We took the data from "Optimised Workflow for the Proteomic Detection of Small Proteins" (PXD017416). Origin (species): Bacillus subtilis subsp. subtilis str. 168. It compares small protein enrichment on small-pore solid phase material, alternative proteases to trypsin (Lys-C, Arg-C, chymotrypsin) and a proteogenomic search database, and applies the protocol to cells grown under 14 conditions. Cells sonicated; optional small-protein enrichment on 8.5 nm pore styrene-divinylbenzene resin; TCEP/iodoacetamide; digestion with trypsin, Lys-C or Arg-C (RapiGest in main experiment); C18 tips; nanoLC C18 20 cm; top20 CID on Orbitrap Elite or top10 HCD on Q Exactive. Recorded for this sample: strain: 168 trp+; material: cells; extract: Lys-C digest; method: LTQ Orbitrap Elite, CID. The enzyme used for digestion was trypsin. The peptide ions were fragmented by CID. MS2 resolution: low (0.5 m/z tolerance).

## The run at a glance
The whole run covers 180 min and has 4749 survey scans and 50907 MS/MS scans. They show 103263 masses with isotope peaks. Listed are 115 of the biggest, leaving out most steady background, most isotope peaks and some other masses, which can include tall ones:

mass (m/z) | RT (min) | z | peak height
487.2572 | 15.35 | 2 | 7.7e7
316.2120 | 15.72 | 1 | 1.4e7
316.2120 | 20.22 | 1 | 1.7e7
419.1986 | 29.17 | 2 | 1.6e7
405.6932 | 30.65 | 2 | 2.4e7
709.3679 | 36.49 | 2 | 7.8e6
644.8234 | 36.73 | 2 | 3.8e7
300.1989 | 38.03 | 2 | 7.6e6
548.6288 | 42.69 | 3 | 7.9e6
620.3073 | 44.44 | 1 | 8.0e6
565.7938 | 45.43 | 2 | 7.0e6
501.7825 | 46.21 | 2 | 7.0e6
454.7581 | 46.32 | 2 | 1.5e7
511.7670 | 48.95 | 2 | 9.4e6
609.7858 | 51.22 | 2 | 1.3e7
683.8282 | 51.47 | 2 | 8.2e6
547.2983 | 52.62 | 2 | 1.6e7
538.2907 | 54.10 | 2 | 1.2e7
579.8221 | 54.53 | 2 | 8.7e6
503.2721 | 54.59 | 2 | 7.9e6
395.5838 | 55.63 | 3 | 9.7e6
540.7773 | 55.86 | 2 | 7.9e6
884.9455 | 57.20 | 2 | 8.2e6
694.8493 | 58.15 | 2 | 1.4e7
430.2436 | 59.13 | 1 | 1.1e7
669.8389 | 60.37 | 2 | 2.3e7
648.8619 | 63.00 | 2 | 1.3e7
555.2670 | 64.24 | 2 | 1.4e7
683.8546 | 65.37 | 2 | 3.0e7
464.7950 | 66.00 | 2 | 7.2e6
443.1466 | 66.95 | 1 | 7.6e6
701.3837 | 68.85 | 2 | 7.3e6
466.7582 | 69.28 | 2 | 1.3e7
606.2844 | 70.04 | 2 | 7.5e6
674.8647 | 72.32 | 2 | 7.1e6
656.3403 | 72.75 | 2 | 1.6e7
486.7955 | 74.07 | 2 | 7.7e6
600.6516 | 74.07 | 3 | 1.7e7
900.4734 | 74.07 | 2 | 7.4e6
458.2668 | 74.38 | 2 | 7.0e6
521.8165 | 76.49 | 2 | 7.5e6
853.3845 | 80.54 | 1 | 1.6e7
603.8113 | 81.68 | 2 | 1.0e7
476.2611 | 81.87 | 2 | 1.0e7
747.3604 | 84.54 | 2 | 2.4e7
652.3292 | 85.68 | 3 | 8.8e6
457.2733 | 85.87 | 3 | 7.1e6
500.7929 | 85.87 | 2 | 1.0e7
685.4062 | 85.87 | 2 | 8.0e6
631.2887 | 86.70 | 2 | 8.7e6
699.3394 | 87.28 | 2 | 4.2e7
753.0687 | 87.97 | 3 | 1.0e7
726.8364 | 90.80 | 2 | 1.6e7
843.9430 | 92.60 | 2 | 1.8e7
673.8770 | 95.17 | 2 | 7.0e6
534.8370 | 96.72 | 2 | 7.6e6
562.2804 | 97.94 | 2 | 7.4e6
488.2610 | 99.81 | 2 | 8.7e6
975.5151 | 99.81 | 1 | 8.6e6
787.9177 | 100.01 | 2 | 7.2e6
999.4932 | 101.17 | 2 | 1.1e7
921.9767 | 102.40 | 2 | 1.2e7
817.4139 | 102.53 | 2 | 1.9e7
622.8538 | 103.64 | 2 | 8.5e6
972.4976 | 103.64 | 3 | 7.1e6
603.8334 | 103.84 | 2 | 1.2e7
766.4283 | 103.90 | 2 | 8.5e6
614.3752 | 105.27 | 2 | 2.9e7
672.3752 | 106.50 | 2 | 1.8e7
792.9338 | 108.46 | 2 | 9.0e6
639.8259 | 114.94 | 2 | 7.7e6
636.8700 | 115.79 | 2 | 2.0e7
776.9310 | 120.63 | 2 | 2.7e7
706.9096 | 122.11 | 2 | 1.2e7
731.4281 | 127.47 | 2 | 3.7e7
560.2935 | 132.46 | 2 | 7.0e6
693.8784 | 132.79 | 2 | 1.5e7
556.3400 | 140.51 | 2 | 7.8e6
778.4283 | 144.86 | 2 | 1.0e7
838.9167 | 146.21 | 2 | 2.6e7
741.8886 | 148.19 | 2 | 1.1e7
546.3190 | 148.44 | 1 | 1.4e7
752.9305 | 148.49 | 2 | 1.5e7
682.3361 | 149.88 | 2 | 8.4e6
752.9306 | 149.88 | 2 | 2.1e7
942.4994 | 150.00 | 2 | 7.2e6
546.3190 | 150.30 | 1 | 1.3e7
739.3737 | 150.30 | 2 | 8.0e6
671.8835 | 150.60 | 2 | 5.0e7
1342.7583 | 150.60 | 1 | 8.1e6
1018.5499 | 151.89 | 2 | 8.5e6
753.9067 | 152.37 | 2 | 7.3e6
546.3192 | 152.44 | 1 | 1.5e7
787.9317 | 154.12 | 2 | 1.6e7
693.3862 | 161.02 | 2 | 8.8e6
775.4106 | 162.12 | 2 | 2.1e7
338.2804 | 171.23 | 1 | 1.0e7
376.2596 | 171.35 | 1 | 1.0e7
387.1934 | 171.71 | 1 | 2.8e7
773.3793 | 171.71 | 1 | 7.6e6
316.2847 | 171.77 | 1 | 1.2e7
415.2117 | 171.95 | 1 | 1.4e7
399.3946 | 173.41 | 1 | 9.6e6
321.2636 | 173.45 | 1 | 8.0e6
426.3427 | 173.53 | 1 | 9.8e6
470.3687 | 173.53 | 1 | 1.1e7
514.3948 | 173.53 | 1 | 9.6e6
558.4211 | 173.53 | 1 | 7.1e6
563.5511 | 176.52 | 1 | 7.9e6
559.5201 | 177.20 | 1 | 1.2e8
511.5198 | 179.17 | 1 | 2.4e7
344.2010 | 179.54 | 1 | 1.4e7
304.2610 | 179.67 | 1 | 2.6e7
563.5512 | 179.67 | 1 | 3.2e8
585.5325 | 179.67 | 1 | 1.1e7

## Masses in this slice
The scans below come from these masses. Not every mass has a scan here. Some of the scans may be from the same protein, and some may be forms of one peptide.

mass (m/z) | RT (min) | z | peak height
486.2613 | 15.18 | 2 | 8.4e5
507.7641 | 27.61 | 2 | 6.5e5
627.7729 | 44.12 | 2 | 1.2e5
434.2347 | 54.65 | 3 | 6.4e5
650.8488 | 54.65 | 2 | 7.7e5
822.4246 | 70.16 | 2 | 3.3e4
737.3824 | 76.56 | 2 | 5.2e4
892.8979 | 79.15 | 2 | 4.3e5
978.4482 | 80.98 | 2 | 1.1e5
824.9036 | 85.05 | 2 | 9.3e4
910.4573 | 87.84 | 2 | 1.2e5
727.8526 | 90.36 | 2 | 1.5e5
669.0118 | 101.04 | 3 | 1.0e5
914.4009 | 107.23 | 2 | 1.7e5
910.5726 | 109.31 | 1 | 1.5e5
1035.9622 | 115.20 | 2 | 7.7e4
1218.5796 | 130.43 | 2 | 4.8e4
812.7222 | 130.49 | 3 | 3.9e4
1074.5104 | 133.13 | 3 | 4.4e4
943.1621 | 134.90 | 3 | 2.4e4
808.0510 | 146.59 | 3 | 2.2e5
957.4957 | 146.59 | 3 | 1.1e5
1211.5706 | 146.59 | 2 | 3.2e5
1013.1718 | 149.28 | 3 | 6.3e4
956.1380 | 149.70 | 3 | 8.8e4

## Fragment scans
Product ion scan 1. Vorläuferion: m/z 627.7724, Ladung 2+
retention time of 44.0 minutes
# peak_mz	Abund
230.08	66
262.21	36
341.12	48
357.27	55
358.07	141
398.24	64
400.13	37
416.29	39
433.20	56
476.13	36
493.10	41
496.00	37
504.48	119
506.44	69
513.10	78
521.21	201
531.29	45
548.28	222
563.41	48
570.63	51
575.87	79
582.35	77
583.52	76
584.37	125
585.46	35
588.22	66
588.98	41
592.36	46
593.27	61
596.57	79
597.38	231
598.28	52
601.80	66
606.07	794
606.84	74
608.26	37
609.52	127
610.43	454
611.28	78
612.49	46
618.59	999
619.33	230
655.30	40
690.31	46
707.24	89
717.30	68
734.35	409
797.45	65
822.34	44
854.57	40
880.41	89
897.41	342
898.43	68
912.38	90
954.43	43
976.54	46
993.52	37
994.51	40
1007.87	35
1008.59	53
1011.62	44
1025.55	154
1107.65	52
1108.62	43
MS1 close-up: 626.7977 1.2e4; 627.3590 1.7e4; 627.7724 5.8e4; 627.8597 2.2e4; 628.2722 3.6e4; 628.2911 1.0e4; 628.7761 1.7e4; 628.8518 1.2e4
Call: NDQYWDK[Carbamyl]DK
Estimated confidence: probable
From: Oligopeptide-binding protein OppA (oppA, P24141)
Fragment matches:
- b2, 230.08
- y2, 262.21
- b3-NH3, 341.12
- b3, 358.07
- y3-NH3, 416.29
- y3, 433.20
- y7-H2O(2+), 504.48
- b4, 521.21
- y4-NH3, 531.29
- y4, 548.28
- precursor-H2O(2+), 618.59
- b5-NH3, 690.31
- b5, 707.24
- y5-NH3, 717.30
- y5, 734.35
- b6, 822.34
- y6-NH3, 880.41
- y6, 897.41
- y6+i, 898.43
- b7, 993.52
- y7, 1025.55

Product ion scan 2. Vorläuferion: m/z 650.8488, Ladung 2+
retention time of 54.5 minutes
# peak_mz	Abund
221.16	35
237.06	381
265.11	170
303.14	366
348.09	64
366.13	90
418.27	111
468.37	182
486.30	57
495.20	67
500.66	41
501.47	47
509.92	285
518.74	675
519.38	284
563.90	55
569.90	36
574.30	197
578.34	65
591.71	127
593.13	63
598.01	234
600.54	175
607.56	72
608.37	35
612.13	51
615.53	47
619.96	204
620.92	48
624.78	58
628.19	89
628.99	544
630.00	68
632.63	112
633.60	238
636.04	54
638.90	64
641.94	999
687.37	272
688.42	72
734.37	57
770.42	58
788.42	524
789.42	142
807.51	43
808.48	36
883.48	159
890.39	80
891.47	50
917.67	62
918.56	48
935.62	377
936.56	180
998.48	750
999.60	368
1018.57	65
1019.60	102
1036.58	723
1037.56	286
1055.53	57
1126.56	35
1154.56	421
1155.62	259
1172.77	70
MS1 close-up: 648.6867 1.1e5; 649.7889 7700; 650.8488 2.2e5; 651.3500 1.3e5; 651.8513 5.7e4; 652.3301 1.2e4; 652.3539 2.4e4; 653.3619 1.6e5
Call: TYTFTIRDGVK
Estimated confidence: secure
From: Oligopeptide-binding protein OppA (oppA, P24141)
Fragment matches:
- a2, 237.06
- b2, 265.11
- y3, 303.14
- b3-H2O, 348.09
- b3, 366.13
- y4, 418.27
- y8(2+), 468.37
- b4-H2O, 495.20
- y9-H2O(2+), 509.92
- y9(2+), 518.74
- y5, 574.30
- y10(2+), 600.54
- precursor-H2O(2+), 641.94
- y6, 687.37
- y6+i, 688.42
- y7-H2O, 770.42
- y7, 788.42
- y7+i, 789.42
- b7, 883.48
- y8, 935.62
- y8+i, 936.56
- b8, 998.48
- b8+i, 999.60
- y9-H2O, 1018.57
- y9-NH3, 1019.60
- y9, 1036.58
- y9+i, 1037.56
- b9, 1055.53
- a10, 1126.56
- b10, 1154.56
- b10+i, 1155.62

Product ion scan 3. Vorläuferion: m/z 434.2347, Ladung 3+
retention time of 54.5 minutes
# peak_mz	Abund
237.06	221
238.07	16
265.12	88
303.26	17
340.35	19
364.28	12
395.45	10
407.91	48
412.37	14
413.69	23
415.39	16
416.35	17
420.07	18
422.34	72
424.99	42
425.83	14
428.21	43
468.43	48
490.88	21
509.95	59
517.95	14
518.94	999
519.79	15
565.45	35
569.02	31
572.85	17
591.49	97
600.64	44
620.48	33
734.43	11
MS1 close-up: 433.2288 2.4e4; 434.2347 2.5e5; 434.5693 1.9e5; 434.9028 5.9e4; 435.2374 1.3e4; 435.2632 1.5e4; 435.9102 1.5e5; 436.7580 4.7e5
The same neutral mass as scan 2, at another charge and at about the same time. Shared peaks include that scan's b2, y8(2+), y9(2+) and y10(2+).
Call: TYTFTIRDGVK
Estimated confidence: probable
From: Oligopeptide-binding protein OppA (oppA, P24141)
Fragment matches:
- a2, 237.06
- b2, 265.12
- y8(2+), 468.43
- b8-H2O(2+), 490.88
- y9-H2O(2+), 509.95
- y9(2+), 518.94
- b10-H2O(2+), 569.02
- y10-H2O(2+), 591.49
- y10(2+), 600.64

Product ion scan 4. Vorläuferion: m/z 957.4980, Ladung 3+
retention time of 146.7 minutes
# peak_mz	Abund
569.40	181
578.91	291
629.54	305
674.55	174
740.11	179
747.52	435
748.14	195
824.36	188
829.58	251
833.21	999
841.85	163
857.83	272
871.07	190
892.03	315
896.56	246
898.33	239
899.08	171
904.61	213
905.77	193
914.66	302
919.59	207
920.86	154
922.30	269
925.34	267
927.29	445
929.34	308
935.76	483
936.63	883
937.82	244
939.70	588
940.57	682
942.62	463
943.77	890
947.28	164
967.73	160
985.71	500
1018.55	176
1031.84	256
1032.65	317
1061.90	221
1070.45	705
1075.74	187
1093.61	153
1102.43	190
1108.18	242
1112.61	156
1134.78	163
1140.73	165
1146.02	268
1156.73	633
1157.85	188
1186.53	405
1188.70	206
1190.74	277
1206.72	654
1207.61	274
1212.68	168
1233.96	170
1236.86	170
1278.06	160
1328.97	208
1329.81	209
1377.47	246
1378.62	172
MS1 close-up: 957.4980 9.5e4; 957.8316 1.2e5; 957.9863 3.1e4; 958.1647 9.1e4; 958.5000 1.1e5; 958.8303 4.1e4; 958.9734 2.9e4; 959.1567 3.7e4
Call: FQAGELDWAGMPLGQLPTESLPTLK[Carbamyl]K
Estimated confidence: outside chance
From: Oligopeptide-binding protein OppA (oppA, P24141), if the peptide is right
Fragment matches:
- y5, 629.54
- y7, 829.58
- y15(2+), 833.21
- y17(2+), 927.29
- b9, 1018.55
- b10, 1075.74
- y10, 1156.73
- y10+i, 1157.85
- b11-H2O, 1188.70
- b11, 1206.72
- b11+i, 1207.61

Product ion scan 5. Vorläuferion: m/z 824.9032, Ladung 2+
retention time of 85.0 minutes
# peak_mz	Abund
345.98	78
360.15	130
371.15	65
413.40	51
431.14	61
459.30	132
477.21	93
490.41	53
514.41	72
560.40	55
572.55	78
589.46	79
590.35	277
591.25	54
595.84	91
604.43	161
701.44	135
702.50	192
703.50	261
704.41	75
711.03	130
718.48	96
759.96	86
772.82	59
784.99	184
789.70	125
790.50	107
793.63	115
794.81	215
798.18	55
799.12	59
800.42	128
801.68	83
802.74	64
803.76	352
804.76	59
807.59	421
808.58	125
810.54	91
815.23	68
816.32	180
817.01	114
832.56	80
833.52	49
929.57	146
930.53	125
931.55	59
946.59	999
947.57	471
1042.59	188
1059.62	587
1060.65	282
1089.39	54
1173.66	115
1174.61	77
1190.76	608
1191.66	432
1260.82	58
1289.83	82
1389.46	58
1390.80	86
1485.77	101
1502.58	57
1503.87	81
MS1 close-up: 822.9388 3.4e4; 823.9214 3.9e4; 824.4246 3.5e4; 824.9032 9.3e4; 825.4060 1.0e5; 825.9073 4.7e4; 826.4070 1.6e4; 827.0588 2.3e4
Call: IDMVMINNNNTELK
Estimated confidence: secure
From: Oligopeptide-binding protein OppA (oppA, P24141)
Fragment matches:
- b3, 360.15
- b4, 459.30
- y4, 490.41
- b5, 590.35
- b5+i, 591.25
- y10(2+), 595.84
- y5, 604.43
- y6-NH3, 701.44
- b6, 703.50
- b6+i, 704.41
- y12(2+), 711.03
- y6, 718.48
- b7-NH3, 800.42
- precursor-H2O(2+), 816.32
- y7, 832.56
- y7+i, 833.52
- y8-NH3, 929.57
- b8, 931.55
- y8, 946.59
- y8+i, 947.57
- y9-NH3, 1042.59
- y9, 1059.62
- y9+i, 1060.65
- y10-NH3, 1173.66
- y10-NH3+i, 1174.61
- y10, 1190.76
- y10+i, 1191.66
- b11, 1260.82
- y11, 1289.83
- b13-NH3, 1485.77

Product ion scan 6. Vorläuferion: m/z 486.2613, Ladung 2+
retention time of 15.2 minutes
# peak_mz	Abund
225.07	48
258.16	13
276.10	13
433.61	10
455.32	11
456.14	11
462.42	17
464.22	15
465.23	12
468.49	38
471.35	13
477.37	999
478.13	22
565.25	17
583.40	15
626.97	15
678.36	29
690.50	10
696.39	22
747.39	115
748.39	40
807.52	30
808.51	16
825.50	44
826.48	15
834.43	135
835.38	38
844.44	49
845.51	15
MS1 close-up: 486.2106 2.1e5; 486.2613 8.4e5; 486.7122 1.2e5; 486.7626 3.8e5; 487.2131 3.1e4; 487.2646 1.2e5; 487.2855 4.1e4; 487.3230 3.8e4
Call: HSGSITLEK
Estimated confidence: secure
From: Oligopeptide-binding protein OppA (oppA, P24141)
Fragment matches:
- b2, 225.07
- y2, 276.10
- precursor-H2O(2+), 477.37
- b7-H2O, 678.36
- b7, 696.39
- y7, 747.39
- y7+i, 748.39
- b8-H2O, 807.52
- b8-H2O+i, 808.51
- b8, 825.50
- b8+i, 826.48
- y8, 834.43
- y8+i, 835.38

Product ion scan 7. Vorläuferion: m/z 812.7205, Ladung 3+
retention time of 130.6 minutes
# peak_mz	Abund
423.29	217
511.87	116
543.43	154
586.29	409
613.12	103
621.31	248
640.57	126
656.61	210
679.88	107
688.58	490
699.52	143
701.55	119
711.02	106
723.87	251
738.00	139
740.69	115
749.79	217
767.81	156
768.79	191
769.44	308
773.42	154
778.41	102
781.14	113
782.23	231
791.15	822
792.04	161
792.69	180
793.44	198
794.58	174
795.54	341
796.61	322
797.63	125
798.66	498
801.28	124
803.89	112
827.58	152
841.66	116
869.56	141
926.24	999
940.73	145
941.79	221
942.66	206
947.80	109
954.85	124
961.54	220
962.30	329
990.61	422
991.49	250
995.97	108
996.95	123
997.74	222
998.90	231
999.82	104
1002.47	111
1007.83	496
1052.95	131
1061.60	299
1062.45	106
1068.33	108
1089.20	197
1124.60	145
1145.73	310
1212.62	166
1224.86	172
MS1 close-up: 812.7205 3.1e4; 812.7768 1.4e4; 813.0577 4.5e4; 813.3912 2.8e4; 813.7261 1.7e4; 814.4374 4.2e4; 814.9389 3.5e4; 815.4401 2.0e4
Call: [Carbamidomethyl]-WALDPNNESQYAYQLYYIK
Estimated confidence: uncertain
From: Oligopeptide-binding protein OppA (oppA, P24141), if the peptide is right
Fragment matches:
- y3, 423.29
- y4, 586.29
- y9(2+), 613.12
- b11(2+), 688.58
- y5, 699.52
- b12(2+), 723.87
- y6, 827.58
- b14(2+), 869.56
- b15(2+), 926.24
- y15(2+), 947.80
- y7, 990.61
- y7+i, 991.49
- b16(2+), 1007.83
- y8 or y17(2+), 1061.60
- b17(2+), 1089.20
- b18(2+), 1145.73
- b10, 1212.62

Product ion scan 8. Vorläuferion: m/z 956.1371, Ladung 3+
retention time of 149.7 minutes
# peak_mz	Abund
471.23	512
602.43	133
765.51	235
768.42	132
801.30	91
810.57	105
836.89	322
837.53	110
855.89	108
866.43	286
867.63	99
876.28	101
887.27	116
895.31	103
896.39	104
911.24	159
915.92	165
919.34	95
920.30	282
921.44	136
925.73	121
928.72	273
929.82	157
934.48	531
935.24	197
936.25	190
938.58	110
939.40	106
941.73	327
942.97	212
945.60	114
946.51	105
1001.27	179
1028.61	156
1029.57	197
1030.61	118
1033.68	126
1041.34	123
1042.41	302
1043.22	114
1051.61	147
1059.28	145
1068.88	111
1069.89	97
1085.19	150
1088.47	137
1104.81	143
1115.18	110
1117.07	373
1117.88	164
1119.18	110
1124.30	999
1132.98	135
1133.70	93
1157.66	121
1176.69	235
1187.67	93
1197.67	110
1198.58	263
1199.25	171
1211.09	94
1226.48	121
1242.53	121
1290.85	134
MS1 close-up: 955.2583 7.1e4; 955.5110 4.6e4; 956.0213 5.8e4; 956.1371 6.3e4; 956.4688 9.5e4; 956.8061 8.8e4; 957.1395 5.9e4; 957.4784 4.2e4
Call: VELNNPTPYFTELTAFYTYMPINK
Estimated confidence: probable
From: a variant or close relative of Oligopeptide-binding protein OppA (oppA, P24141)
Fragment matches:
- y4, 471.23
- y5, 602.43
- y6, 765.51
- b7, 768.42
- b14(2+), 810.57
- b15-H2O(2+), 836.89
- y7, 866.43
- y15(2+), 920.30
- b17(2+), 1001.27
- b9, 1028.61
- y8, 1029.57
- y8+i, 1030.61
- b18(2+), 1051.61
- b19-H2O(2+), 1124.30
- b10-H2O, 1157.66
- y9, 1176.69
- b20(2+), 1198.58

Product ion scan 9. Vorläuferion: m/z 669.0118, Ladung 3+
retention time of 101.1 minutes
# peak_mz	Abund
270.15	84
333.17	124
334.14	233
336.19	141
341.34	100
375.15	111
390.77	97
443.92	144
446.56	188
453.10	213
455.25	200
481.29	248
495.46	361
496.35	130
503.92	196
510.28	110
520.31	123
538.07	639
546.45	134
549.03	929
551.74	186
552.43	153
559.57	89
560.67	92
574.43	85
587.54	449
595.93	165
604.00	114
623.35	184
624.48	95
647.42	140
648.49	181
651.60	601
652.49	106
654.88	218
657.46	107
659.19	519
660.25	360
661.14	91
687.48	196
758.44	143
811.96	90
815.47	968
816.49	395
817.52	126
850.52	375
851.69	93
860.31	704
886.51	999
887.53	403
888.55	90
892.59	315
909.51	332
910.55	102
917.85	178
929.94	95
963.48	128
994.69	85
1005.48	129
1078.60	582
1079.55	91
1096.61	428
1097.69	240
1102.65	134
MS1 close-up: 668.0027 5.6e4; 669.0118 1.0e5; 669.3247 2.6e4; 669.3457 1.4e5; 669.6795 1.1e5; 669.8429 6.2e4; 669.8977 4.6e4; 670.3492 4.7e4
Call: [Carbamyl]-KDGSLHVEPIAGVYWYK
Estimated confidence: uncertain
Lower-ranked matches: K[Carbamyl]DGSLHVEPIAGVYWYK (outside chance)
From: Oligopeptide-binding protein OppA (oppA, P24141)
Fragment matches, assuming the first:
- b2-NH3, 270.15
- b6(2+), 341.34
- b7(2+), 390.77
- b8(2+), 455.25
- y3, 496.35
- b9(2+), 503.92
- y9(2+), 549.03
- b11(2+), 595.93
- y4, 659.19
- y5, 758.44
- y6, 815.47
- y6+i, 816.49
- y15(2+), 860.31
- y7, 886.51
- y7+i, 887.53
- b8, 909.51
- b8+i, 910.55
- y16(2+), 917.85
- b16(2+), 929.94
- y9, 1096.61
- y9+i, 1097.69

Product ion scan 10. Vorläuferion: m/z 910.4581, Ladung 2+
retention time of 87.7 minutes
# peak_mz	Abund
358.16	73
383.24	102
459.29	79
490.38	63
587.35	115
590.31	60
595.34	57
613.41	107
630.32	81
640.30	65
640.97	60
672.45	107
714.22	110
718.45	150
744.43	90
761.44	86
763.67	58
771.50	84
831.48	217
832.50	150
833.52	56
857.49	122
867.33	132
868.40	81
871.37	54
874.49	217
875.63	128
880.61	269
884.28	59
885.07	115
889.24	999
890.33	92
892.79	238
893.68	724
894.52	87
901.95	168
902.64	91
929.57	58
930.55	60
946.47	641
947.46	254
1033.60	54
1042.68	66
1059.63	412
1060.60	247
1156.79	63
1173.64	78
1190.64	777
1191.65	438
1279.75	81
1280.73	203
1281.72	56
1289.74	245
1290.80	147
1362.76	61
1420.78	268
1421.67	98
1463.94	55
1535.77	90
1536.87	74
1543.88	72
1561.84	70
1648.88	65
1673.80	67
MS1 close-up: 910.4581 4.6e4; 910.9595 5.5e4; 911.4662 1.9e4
Against scan 5, the neutral mass is about 171.11 Da heavier. The peaks in common include that scan's y4, y6, y7, y8, y9, y10 and y11. Shifted by that mass: scan 5's b4 to 630.32 (b5 here), b5 to 761.44 (b6 here), b6 to 874.49 (b7 here).
Call: [Carbamyl]-KIDMVMINNNNTELK
Estimated confidence: favoured
Lower-ranked matches: K[Carbamyl]IDMVMINNNNTELK (outside chance)
From: Oligopeptide-binding protein OppA (oppA, P24141)
Fragment matches, assuming the first:
- b3-NH3, 383.24
- y4, 490.38
- y5-NH3, 587.35
- b5-NH3, 613.41
- b5, 630.32
- y6, 718.45
- b6-NH3, 744.43
- b6, 761.44
- y7, 832.50
- y7+i, 833.52
- b7-NH3, 857.49
- b7, 874.49
- b7+i, 875.63
- y8-NH3, 929.57
- y8, 946.47
- y8+i, 947.46
- y9-NH3, 1042.68
- y9, 1059.63
- y9+i, 1060.60
- y10-NH3, 1173.64
- y10, 1190.64
- y10+i, 1191.65
- y11, 1289.74
- y11+i, 1290.80
- y12, 1420.78
- y12+i, 1421.67
- y13, 1535.77
- y13+i, 1536.87
- b13-NH3, 1543.88
- y14, 1648.88
- b14, 1673.80

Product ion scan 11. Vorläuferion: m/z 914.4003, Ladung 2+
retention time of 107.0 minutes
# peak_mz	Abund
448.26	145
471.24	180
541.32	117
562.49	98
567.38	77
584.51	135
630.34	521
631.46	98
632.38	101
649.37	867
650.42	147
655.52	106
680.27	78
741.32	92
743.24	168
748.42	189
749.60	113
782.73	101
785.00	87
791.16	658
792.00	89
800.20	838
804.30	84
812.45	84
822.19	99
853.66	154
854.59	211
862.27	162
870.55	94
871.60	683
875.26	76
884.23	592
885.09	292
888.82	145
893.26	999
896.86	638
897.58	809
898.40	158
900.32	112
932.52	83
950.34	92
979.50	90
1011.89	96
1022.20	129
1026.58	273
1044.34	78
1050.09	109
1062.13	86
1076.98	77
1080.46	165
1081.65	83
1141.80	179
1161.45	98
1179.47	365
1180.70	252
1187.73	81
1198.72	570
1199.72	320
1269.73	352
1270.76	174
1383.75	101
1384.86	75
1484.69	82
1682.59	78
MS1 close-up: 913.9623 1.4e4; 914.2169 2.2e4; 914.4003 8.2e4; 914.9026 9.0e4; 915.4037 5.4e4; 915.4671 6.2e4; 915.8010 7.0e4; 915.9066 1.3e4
Call: [Carbamyl]-WNTNAGDDYVSNGPFK
Estimated confidence: probable
From: Oligopeptide-binding protein OppA (oppA, P24141)
Fragment matches:
- y4, 448.26
- b4-H2O, 541.32
- y5 or y10-H2O(2+), 562.49
- b5, 630.34
- b5+i, 631.46
- y6-NH3, 632.38
- y6, 649.37
- y6+i, 650.42
- y7, 748.42
- y7+i, 749.60
- y15-H2O(2+), 791.16
- y15(2+), 800.20
- b8-NH3, 900.32
- y9, 1026.58
- b9, 1080.46
- b9+i, 1081.65
- b10-H2O, 1161.45
- b10, 1179.47
- y11, 1198.72
- y11+i, 1199.72
- y12, 1269.73
- y12+i, 1270.76
- y13, 1383.75
- y13+i, 1384.86
- y14, 1484.69

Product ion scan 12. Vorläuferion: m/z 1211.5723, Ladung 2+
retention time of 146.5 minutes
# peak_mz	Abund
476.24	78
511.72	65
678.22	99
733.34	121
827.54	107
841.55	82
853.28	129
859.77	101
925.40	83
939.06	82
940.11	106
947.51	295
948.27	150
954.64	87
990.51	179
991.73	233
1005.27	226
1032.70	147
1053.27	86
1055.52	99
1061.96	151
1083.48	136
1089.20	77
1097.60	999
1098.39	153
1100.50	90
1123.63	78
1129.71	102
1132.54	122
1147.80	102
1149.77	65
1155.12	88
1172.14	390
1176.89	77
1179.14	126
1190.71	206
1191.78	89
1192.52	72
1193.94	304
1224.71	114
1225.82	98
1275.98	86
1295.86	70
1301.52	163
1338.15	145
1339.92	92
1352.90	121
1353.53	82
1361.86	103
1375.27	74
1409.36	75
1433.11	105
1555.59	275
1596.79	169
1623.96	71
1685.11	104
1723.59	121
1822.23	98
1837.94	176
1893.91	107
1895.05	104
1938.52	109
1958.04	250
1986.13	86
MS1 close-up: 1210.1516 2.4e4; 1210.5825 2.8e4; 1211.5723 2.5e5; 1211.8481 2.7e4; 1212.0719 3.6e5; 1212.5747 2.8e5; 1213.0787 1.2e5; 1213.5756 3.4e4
Call: [Carbamyl]-WALDPNNESQYAYQLYYIK
Estimated confidence: probable
From: Oligopeptide-binding protein OppA (oppA, P24141)
Fragment matches:
- y6, 827.54
- y15(2+), 947.51
- y7, 990.51
- y16(2+), 1005.27
- y9, 1224.71
- y9+i, 1225.82
- y10, 1352.90
- b11, 1361.86
- b14, 1723.59
- y15, 1893.91
- y15+i, 1895.05

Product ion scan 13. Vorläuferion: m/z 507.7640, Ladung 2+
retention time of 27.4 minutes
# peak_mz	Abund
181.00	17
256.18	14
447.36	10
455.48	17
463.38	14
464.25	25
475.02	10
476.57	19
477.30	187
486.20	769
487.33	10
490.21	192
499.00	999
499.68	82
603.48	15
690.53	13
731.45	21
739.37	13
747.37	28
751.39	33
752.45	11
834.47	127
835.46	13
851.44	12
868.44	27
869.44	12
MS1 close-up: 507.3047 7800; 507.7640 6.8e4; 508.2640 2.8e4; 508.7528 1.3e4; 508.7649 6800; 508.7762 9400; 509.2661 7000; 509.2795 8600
Compared with scan 6, this peptide measures about 43.01 Da heavier. Recurring here: scan 6's y7 and y8. Shifted by that mass: that scan's b8 to 868.44.
Call: [Carbamyl]-HSGSITLEK
Estimated confidence: probable
From: Oligopeptide-binding protein OppA (oppA, P24141)
Fragment matches:
- y4, 490.21
- precursor-H2O(2+), 499.00
- precursor-NH3(2+), 499.68
- y7, 747.37
- y8, 834.47
- y8+i, 835.46
- b8, 868.44
- b8+i, 869.44

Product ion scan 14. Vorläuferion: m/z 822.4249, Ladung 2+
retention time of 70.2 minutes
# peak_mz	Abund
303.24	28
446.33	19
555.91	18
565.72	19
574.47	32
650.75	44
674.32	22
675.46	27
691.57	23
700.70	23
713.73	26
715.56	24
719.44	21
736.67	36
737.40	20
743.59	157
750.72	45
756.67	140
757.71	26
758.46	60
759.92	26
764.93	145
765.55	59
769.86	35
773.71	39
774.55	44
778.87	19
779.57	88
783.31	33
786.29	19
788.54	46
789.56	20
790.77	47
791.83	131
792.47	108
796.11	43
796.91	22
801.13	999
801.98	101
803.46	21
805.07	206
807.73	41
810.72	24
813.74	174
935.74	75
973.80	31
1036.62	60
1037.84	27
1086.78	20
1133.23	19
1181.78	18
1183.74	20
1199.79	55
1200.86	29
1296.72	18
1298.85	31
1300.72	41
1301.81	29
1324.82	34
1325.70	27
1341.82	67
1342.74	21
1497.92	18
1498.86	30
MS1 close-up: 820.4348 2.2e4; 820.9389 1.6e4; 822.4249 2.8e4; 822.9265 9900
Call: DGK[Carbamyl]TYTFTIRDGVK
Estimated confidence: uncertain
Lower-ranked matches: [Carbamyl]-DGKTYTFTIRDGVK (uncertain)
From: Oligopeptide-binding protein OppA (oppA, P24141)
Fragment matches, assuming the first:
- y3, 303.24
- y5, 574.47
- y12(2+), 736.67
- y13(2+), 764.93
- y7, 788.54
- y7+i, 789.56
- precursor-H2O(2+), 813.74
- y8, 935.74
- y9, 1036.62
- y10-H2O, 1181.78
- y10, 1199.79
- y10+i, 1200.86
- y11, 1300.72
- y11+i, 1301.81
- b11-NH3, 1324.82
- b11-NH3+i, 1325.70
- b11, 1341.82
- b11+i, 1342.74
- b13, 1497.92

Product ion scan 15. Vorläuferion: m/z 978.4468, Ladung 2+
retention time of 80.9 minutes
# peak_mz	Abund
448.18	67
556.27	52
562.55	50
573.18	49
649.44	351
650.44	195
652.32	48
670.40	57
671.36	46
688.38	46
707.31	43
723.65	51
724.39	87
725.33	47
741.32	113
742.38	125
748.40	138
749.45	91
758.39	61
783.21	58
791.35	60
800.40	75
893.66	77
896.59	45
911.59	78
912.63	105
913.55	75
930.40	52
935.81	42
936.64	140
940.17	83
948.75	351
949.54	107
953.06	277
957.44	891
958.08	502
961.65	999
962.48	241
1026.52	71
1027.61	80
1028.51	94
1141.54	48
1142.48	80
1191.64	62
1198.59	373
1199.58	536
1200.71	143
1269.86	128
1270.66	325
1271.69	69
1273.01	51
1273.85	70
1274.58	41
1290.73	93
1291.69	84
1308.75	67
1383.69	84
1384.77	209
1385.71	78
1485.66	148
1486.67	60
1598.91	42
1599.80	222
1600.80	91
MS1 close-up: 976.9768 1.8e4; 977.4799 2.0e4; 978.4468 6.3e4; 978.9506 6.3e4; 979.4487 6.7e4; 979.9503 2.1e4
Call: [Carbamyl]-KWNTNAGDDYVSNGPFK
Estimated confidence: uncertain
Lower-ranked matches: K[Carbamyl]WNTNAGDDYVSNGPFK (uncertain)
From: Oligopeptide-binding protein OppA (oppA, P24141)
Fragment matches, assuming the first:
- y4, 448.18
- b4-NH3, 556.27
- b4, 573.18
- y6, 649.44
- y6+i, 650.44
- b5-NH3, 670.40
- b6-NH3, 741.32
- y7, 748.40
- b6, 758.39
- y8, 911.59
- b8-H2O, 912.63
- b8, 930.40
- y9, 1026.52
- b9-H2O, 1027.61
- b9-NH3, 1028.51
- y10, 1141.54
- b10-NH3, 1191.64
- y11, 1198.59
- y12, 1269.86
- b11-NH3, 1290.73
- b11-NH3+i, 1291.69
- y13, 1383.69
- y15, 1598.91

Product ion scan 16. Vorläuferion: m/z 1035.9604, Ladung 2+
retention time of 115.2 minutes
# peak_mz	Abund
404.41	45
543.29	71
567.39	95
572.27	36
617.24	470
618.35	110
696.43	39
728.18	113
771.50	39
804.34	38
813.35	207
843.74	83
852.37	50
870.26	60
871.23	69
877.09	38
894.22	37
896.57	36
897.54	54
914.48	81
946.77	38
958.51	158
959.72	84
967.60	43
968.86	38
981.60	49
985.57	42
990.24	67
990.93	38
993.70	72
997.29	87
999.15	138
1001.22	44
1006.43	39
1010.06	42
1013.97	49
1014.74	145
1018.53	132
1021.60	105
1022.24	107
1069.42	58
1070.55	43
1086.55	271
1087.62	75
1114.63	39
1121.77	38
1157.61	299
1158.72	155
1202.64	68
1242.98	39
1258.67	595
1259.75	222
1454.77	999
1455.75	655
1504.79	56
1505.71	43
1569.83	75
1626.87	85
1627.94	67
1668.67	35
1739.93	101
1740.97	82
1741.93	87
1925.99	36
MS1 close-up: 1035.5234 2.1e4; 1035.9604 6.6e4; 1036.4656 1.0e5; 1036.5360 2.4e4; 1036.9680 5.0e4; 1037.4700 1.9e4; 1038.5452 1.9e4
Call: [Carbamidomethyl]-WSNGDPVTAQDFEYAWK
Estimated confidence: favoured
From: Oligopeptide-binding protein OppA (oppA, P24141), if the peptide is right
Fragment matches:
- y3, 404.41
- y4, 567.39
- b5, 617.24
- b5+i, 618.35
- y12(2+), 728.18
- b7, 813.35
- b8-H2O, 896.57
- b8-NH3, 897.54
- b8, 914.48
- y7, 958.51
- b9-H2O, 967.60
- b9, 985.57
- y8, 1086.55
- y8+i, 1087.62
- y9, 1157.61
- y9+i, 1158.72
- y10, 1258.67
- y10+i, 1259.75
- y12, 1454.77
- y12+i, 1455.75
- b13, 1504.79
- b13+i, 1505.71
- y13, 1569.83
- y14, 1626.87
- y14+i, 1627.94

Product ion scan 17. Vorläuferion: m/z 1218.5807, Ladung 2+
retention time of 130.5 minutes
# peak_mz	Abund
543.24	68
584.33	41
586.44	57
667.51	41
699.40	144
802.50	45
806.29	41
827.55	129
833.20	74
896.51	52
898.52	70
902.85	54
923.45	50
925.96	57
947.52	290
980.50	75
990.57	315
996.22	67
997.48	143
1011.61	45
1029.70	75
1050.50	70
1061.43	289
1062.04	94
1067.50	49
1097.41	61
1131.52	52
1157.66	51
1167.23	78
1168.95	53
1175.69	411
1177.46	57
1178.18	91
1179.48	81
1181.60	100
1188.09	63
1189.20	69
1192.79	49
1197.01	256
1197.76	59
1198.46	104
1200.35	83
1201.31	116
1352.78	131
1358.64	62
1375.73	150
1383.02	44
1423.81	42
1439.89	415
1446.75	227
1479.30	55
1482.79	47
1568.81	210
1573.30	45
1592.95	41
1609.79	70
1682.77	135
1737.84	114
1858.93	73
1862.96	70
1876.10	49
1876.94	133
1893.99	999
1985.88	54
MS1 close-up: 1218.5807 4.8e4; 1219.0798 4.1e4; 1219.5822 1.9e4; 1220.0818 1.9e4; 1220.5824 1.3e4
Compared with scan 12, the neutral mass is about 14.02 Da heavier. Shared peaks include that scan's y6, y7, y10, y15 and y15(2+). Shifted by that mass: that scan's b11 to 1375.73, b14 to 1737.84.
Call: [Carbamidomethyl]-WALDPNNESQYAYQLYYIK
Estimated confidence: favoured
From: Oligopeptide-binding protein OppA (oppA, P24141), if the peptide is right
Fragment matches:
- b4, 543.24
- y4, 586.44
- y5, 699.40
- y6, 827.55
- y15(2+), 947.52
- b8-NH3, 980.50
- y7, 990.57
- b8, 997.48
- b9-NH3, 1067.50
- y10, 1352.78
- b11-NH3, 1358.64
- b11, 1375.73
- y11, 1439.89
- b12, 1446.75
- y12, 1568.81
- b13, 1609.79
- y13, 1682.77
- b14, 1737.84
- y15-H2O, 1876.10
- y15-NH3, 1876.94
- y15, 1893.99

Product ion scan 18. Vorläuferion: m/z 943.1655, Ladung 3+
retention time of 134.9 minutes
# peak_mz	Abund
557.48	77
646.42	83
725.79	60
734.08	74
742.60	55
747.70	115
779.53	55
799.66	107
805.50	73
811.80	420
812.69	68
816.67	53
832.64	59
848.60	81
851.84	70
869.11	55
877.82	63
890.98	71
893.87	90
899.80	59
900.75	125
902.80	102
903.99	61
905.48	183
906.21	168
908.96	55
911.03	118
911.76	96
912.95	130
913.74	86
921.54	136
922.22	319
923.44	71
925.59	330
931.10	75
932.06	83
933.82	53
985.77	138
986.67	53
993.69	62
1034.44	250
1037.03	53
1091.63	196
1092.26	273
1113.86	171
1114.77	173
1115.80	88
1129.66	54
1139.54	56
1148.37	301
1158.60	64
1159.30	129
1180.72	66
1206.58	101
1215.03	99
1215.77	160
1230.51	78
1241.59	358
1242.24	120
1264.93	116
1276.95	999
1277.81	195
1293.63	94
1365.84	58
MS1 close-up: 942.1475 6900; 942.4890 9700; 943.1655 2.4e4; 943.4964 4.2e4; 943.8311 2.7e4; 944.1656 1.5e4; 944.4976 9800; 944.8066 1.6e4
Call: FQAGELDWAGMPLGQLPTESLPTLKK
Estimated confidence: probable
From: Oligopeptide-binding protein OppA (oppA, P24141)
Fragment matches:
- y10(2+), 557.48
- b6, 646.42
- y15(2+), 811.80
- y17(2+), 905.48
- y18-H2O(2+), 932.06
- y19(2+), 1034.44
- y20(2+), 1091.63
- y10, 1113.86
- y21(2+), 1148.37
- b11, 1206.58
- y23(2+), 1241.59
- y24(2+), 1276.95

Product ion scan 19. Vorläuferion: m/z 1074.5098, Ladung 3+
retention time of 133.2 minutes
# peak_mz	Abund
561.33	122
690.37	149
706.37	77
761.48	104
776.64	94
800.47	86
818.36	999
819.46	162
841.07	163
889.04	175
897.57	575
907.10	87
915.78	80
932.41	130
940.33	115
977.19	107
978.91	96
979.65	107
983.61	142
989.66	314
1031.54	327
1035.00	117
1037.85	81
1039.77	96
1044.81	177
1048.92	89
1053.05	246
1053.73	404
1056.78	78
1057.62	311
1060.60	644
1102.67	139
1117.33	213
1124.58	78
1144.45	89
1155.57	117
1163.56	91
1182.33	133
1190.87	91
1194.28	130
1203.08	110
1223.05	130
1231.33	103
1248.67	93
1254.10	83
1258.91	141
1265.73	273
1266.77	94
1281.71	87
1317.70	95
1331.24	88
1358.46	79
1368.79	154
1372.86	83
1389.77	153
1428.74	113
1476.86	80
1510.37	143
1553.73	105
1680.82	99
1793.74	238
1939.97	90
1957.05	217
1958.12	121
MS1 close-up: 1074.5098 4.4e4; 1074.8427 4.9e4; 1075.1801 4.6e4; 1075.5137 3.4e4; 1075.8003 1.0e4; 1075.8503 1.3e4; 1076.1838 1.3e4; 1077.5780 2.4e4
Call: WALDPNNESQYAYQLYYIK[Carbamyl]GAEAANTGK
Estimated confidence: uncertain
From: Oligopeptide-binding protein OppA (oppA, P24141), if the peptide is right
Fragment matches:
- y6, 561.33
- y7, 690.37
- y8, 761.48
- y9-H2O, 800.47
- y9, 818.36
- y9+i, 819.46
- b14(2+), 841.07
- b15(2+), 897.57
- b8, 940.33
- b16(2+), 978.91
- y10, 989.66
- b17(2+), 1060.60
- y11, 1102.67
- b18(2+), 1117.33
- b10, 1155.57
- b20(2+), 1231.33
- y12-NH3, 1248.67
- y12, 1265.73
- b22(2+), 1331.24
- y24(2+), 1368.79
- b12, 1389.77
- y13, 1428.74
- b14, 1680.82
- b15, 1793.74
- b16, 1957.05
- b16+i, 1958.12

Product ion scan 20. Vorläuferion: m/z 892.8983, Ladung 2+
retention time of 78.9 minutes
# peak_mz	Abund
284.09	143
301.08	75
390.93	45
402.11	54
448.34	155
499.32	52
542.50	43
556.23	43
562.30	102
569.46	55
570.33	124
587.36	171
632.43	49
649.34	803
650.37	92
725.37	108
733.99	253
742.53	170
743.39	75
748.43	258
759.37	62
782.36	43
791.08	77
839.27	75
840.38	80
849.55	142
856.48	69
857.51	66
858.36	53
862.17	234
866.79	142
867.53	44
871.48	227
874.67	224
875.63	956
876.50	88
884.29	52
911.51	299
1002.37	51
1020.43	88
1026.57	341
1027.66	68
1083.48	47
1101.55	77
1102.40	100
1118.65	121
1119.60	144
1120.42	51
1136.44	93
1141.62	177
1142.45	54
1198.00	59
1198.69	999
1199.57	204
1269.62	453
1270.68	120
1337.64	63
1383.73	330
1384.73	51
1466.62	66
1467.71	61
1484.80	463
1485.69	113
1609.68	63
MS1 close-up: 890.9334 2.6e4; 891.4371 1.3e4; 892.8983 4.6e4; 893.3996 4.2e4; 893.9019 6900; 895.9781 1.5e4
Against scan 11, the neutral mass is about 43.00 Da lighter. The peaks in common include scan 11's y4, y6, y7, y9, y11, y12, y13 and y14. Shifted by that mass: that scan's b5 to 587.36, b10 to 1136.44.
Call: WNTNAGDDYVSNGPFK
Estimated confidence: secure
From: Oligopeptide-binding protein OppA (oppA, P24141)
Fragment matches:
- b2-NH3, 284.09
- b2, 301.08
- b3, 402.11
- y4, 448.34
- b4-NH3, 499.32
- y5, 562.30
- b5-H2O, 569.46
- b5-NH3, 570.33
- b5, 587.36
- y6-NH3, 632.43
- y6, 649.34
- y6+i, 650.37
- y14-H2O(2+), 733.99
- y7, 748.43
- b7, 759.37
- y15-H2O(2+), 791.08
- b8-H2O, 856.48
- y8, 911.51
- b9-NH3, 1020.43
- y9, 1026.57
- y9+i, 1027.66
- b10-H2O, 1118.65
- b10-NH3, 1119.60
- b10-NH3+i, 1120.42
- b10, 1136.44
- y10, 1141.62
- y10+i, 1142.45
- y11, 1198.69
- y11+i, 1199.57
- y12, 1269.62
- y12+i, 1270.68
- b12, 1337.64
- y13, 1383.73
- y13+i, 1384.73
- y14, 1484.80
- y14+i, 1485.69

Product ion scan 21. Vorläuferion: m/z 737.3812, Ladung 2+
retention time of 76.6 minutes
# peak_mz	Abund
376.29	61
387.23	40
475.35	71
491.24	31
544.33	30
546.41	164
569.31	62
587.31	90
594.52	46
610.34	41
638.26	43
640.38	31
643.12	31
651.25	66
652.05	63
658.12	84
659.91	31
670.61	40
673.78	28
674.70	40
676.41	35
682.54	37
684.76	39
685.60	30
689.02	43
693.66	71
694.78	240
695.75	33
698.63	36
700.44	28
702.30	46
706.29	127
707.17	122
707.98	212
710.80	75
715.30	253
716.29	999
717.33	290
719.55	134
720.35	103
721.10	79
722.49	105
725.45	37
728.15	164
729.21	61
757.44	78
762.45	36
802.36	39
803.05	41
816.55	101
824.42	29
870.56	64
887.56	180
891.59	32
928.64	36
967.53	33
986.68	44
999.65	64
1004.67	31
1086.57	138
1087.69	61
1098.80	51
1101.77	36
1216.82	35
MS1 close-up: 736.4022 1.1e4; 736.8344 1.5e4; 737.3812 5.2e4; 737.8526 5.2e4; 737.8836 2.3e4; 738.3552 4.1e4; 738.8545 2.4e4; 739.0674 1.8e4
Call: GSLDDVAVK[Carbamyl]AVNDK
Estimated confidence: probable
From: Oligopeptide-binding protein OppA (oppA, P24141)
Fragment matches:
- y3, 376.29
- y4, 475.35
- y5, 546.41
- b6-H2O, 569.31
- b6, 587.31
- b7-H2O, 640.38
- b8, 757.44
- y7, 816.55
- y8-NH3, 870.56
- y8, 887.56
- b9, 928.64
- y9, 986.68
- b10, 999.65
- y10, 1101.77
- y11, 1216.82

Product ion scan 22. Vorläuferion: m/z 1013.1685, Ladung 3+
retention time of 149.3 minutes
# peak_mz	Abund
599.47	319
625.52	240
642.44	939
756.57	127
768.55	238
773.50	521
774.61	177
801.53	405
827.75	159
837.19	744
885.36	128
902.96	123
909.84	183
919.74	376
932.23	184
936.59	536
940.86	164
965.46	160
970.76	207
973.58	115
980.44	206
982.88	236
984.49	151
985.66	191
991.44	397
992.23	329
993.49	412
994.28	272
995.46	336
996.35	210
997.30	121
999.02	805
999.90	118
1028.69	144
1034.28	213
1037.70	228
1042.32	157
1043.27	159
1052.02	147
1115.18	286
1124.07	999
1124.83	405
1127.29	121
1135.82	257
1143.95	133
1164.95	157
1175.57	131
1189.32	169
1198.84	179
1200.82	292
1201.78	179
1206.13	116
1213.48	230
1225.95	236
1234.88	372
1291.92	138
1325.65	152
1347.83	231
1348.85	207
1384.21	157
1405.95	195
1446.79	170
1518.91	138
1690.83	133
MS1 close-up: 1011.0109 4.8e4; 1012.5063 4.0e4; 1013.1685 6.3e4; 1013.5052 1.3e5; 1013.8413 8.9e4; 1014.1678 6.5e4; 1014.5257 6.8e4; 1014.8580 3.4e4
Against scan 8, the neutral mass is about 171.09 Da heavier. Shared peaks include that scan's b7, b9 and b20(2+). Moved by the same mass: scan 8's y4 to 642.44 (y5 here), y5 to 773.50 (y6 here), y6 to 936.59 (y7 here), y7 to 1037.70 (y8 here), y8 to 1200.82 (y9 here).
Call: VELNNPTPYFTELTAFYTYMPINK[Carbamyl]K
Estimated confidence: probable
From: a variant or close relative of Oligopeptide-binding protein OppA (oppA, P24141)
Fragment matches:
- y5-NH3, 625.52
- y5, 642.44
- y6-NH3, 756.57
- b7, 768.55
- y6, 773.50
- y6+i, 774.61
- b14-H2O(2+), 801.53
- b15-H2O(2+), 837.19
- b16(2+), 919.74
- y15(2+), 932.23
- y7, 936.59
- y24(3+), 980.44
- b9, 1028.69
- y8, 1037.70
- b19-H2O(2+), 1124.07
- y18(2+), 1135.82
- b10, 1175.57
- b20(2+), 1198.84
- y9, 1200.82
- y9+i, 1201.78
- y20(2+), 1234.88
- y21(2+), 1291.92
- y10, 1347.83
- b13, 1518.91
- b15, 1690.83

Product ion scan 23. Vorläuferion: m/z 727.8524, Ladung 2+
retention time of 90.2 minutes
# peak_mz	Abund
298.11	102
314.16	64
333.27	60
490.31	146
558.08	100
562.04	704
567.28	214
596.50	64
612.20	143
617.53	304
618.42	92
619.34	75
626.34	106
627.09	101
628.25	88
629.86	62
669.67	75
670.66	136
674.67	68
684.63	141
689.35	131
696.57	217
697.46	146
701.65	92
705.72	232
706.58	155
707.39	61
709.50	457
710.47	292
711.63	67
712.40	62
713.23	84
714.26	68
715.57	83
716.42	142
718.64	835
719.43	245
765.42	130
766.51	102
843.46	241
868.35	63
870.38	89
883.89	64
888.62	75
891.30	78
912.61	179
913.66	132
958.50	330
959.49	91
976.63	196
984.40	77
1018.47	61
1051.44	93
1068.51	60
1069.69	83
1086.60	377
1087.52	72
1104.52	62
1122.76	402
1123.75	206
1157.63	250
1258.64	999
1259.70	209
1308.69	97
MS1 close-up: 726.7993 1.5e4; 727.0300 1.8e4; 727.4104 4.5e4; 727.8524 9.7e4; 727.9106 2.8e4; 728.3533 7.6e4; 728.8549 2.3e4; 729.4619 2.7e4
Call: PVTAQDFEYAWK
Estimated confidence: secure
From: Oligopeptide-binding protein OppA (oppA, P24141)
Fragment matches:
- b3, 298.11
- y2, 333.27
- y4, 567.28
- y10(2+), 629.86
- precursor-H2O(2+), 718.64
- y6, 843.46
- b8-H2O, 870.38
- b8, 888.62
- y7, 958.50
- y7+i, 959.49
- b9, 1051.44
- y8-H2O, 1068.51
- y8, 1086.60
- y8+i, 1087.52
- b10-H2O, 1104.52
- b10, 1122.76
- b10+i, 1123.75
- y9, 1157.63
- y10, 1258.64
- y10+i, 1259.70
- b11, 1308.69

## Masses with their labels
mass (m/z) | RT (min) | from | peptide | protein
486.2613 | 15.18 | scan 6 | HSGSITLEK | oppA
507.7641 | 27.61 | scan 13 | [Carbamyl]-HSGSITLEK | oppA
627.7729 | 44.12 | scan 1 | NDQYWDK[Carbamyl]DK | oppA
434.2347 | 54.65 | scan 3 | TYTFTIRDGVK | oppA
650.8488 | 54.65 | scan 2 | TYTFTIRDGVK | oppA
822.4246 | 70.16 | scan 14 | DGK[Carbamyl]TYTFTIRDGVK (site uncertain) | oppA
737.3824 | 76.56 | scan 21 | GSLDDVAVK[Carbamyl]AVNDK | oppA
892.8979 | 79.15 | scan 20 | WNTNAGDDYVSNGPFK | oppA
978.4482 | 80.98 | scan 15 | [Carbamyl]-KWNTNAGDDYVSNGPFK (site uncertain) | oppA
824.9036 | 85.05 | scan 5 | IDMVMINNNNTELK | oppA
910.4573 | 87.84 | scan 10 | [Carbamyl]-KIDMVMINNNNTELK (site uncertain) | oppA
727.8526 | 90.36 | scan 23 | PVTAQDFEYAWK | oppA
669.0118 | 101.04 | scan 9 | [Carbamyl]-KDGSLHVEPIAGVYWYK (site uncertain) | oppA
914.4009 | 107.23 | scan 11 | [Carbamyl]-WNTNAGDDYVSNGPFK | oppA
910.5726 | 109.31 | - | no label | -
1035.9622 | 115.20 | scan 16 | [Carbamidomethyl]-WSNGDPVTAQDFEYAWK (uncertain) | oppA, if the peptide is right
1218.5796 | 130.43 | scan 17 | [Carbamidomethyl]-WALDPNNESQYAYQLYYIK (uncertain) | oppA, if the peptide is right
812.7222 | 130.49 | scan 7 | [Carbamidomethyl]-WALDPNNESQYAYQLYYIK (uncertain) | oppA, if the peptide is right
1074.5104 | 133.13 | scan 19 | WALDPNNESQYAYQLYYIK[Carbamyl]GAEAANTGK (only a guess) | oppA, if the peptide is right
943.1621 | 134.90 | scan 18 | FQAGELDWAGMPLGQLPTESLPTLKK | oppA
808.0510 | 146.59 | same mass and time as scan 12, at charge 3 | [Carbamyl]-WALDPNNESQYAYQLYYIK | oppA
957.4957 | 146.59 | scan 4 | FQAGELDWAGMPLGQLPTESLPTLK[Carbamyl]K (only a guess) | oppA, if the peptide is right
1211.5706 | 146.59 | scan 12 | [Carbamyl]-WALDPNNESQYAYQLYYIK | oppA
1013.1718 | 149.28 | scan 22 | VELNNPTPYFTELTAFYTYMPINK[Carbamyl]K | a variant or close relative of oppA
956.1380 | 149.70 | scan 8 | VELNNPTPYFTELTAFYTYMPINK | a variant or close relative of oppA

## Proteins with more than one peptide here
- Scans 1, 2, 3, 5, 6, 8, 9, 10, 11, 12, 13, 14, 15, 18, 20, 21, 22 and 23: 15 peptides of Oligopeptide-binding protein OppA (oppA, P24141) or of its close relatives. Scans 4, 7, 16, 17 and 19 may belong here too.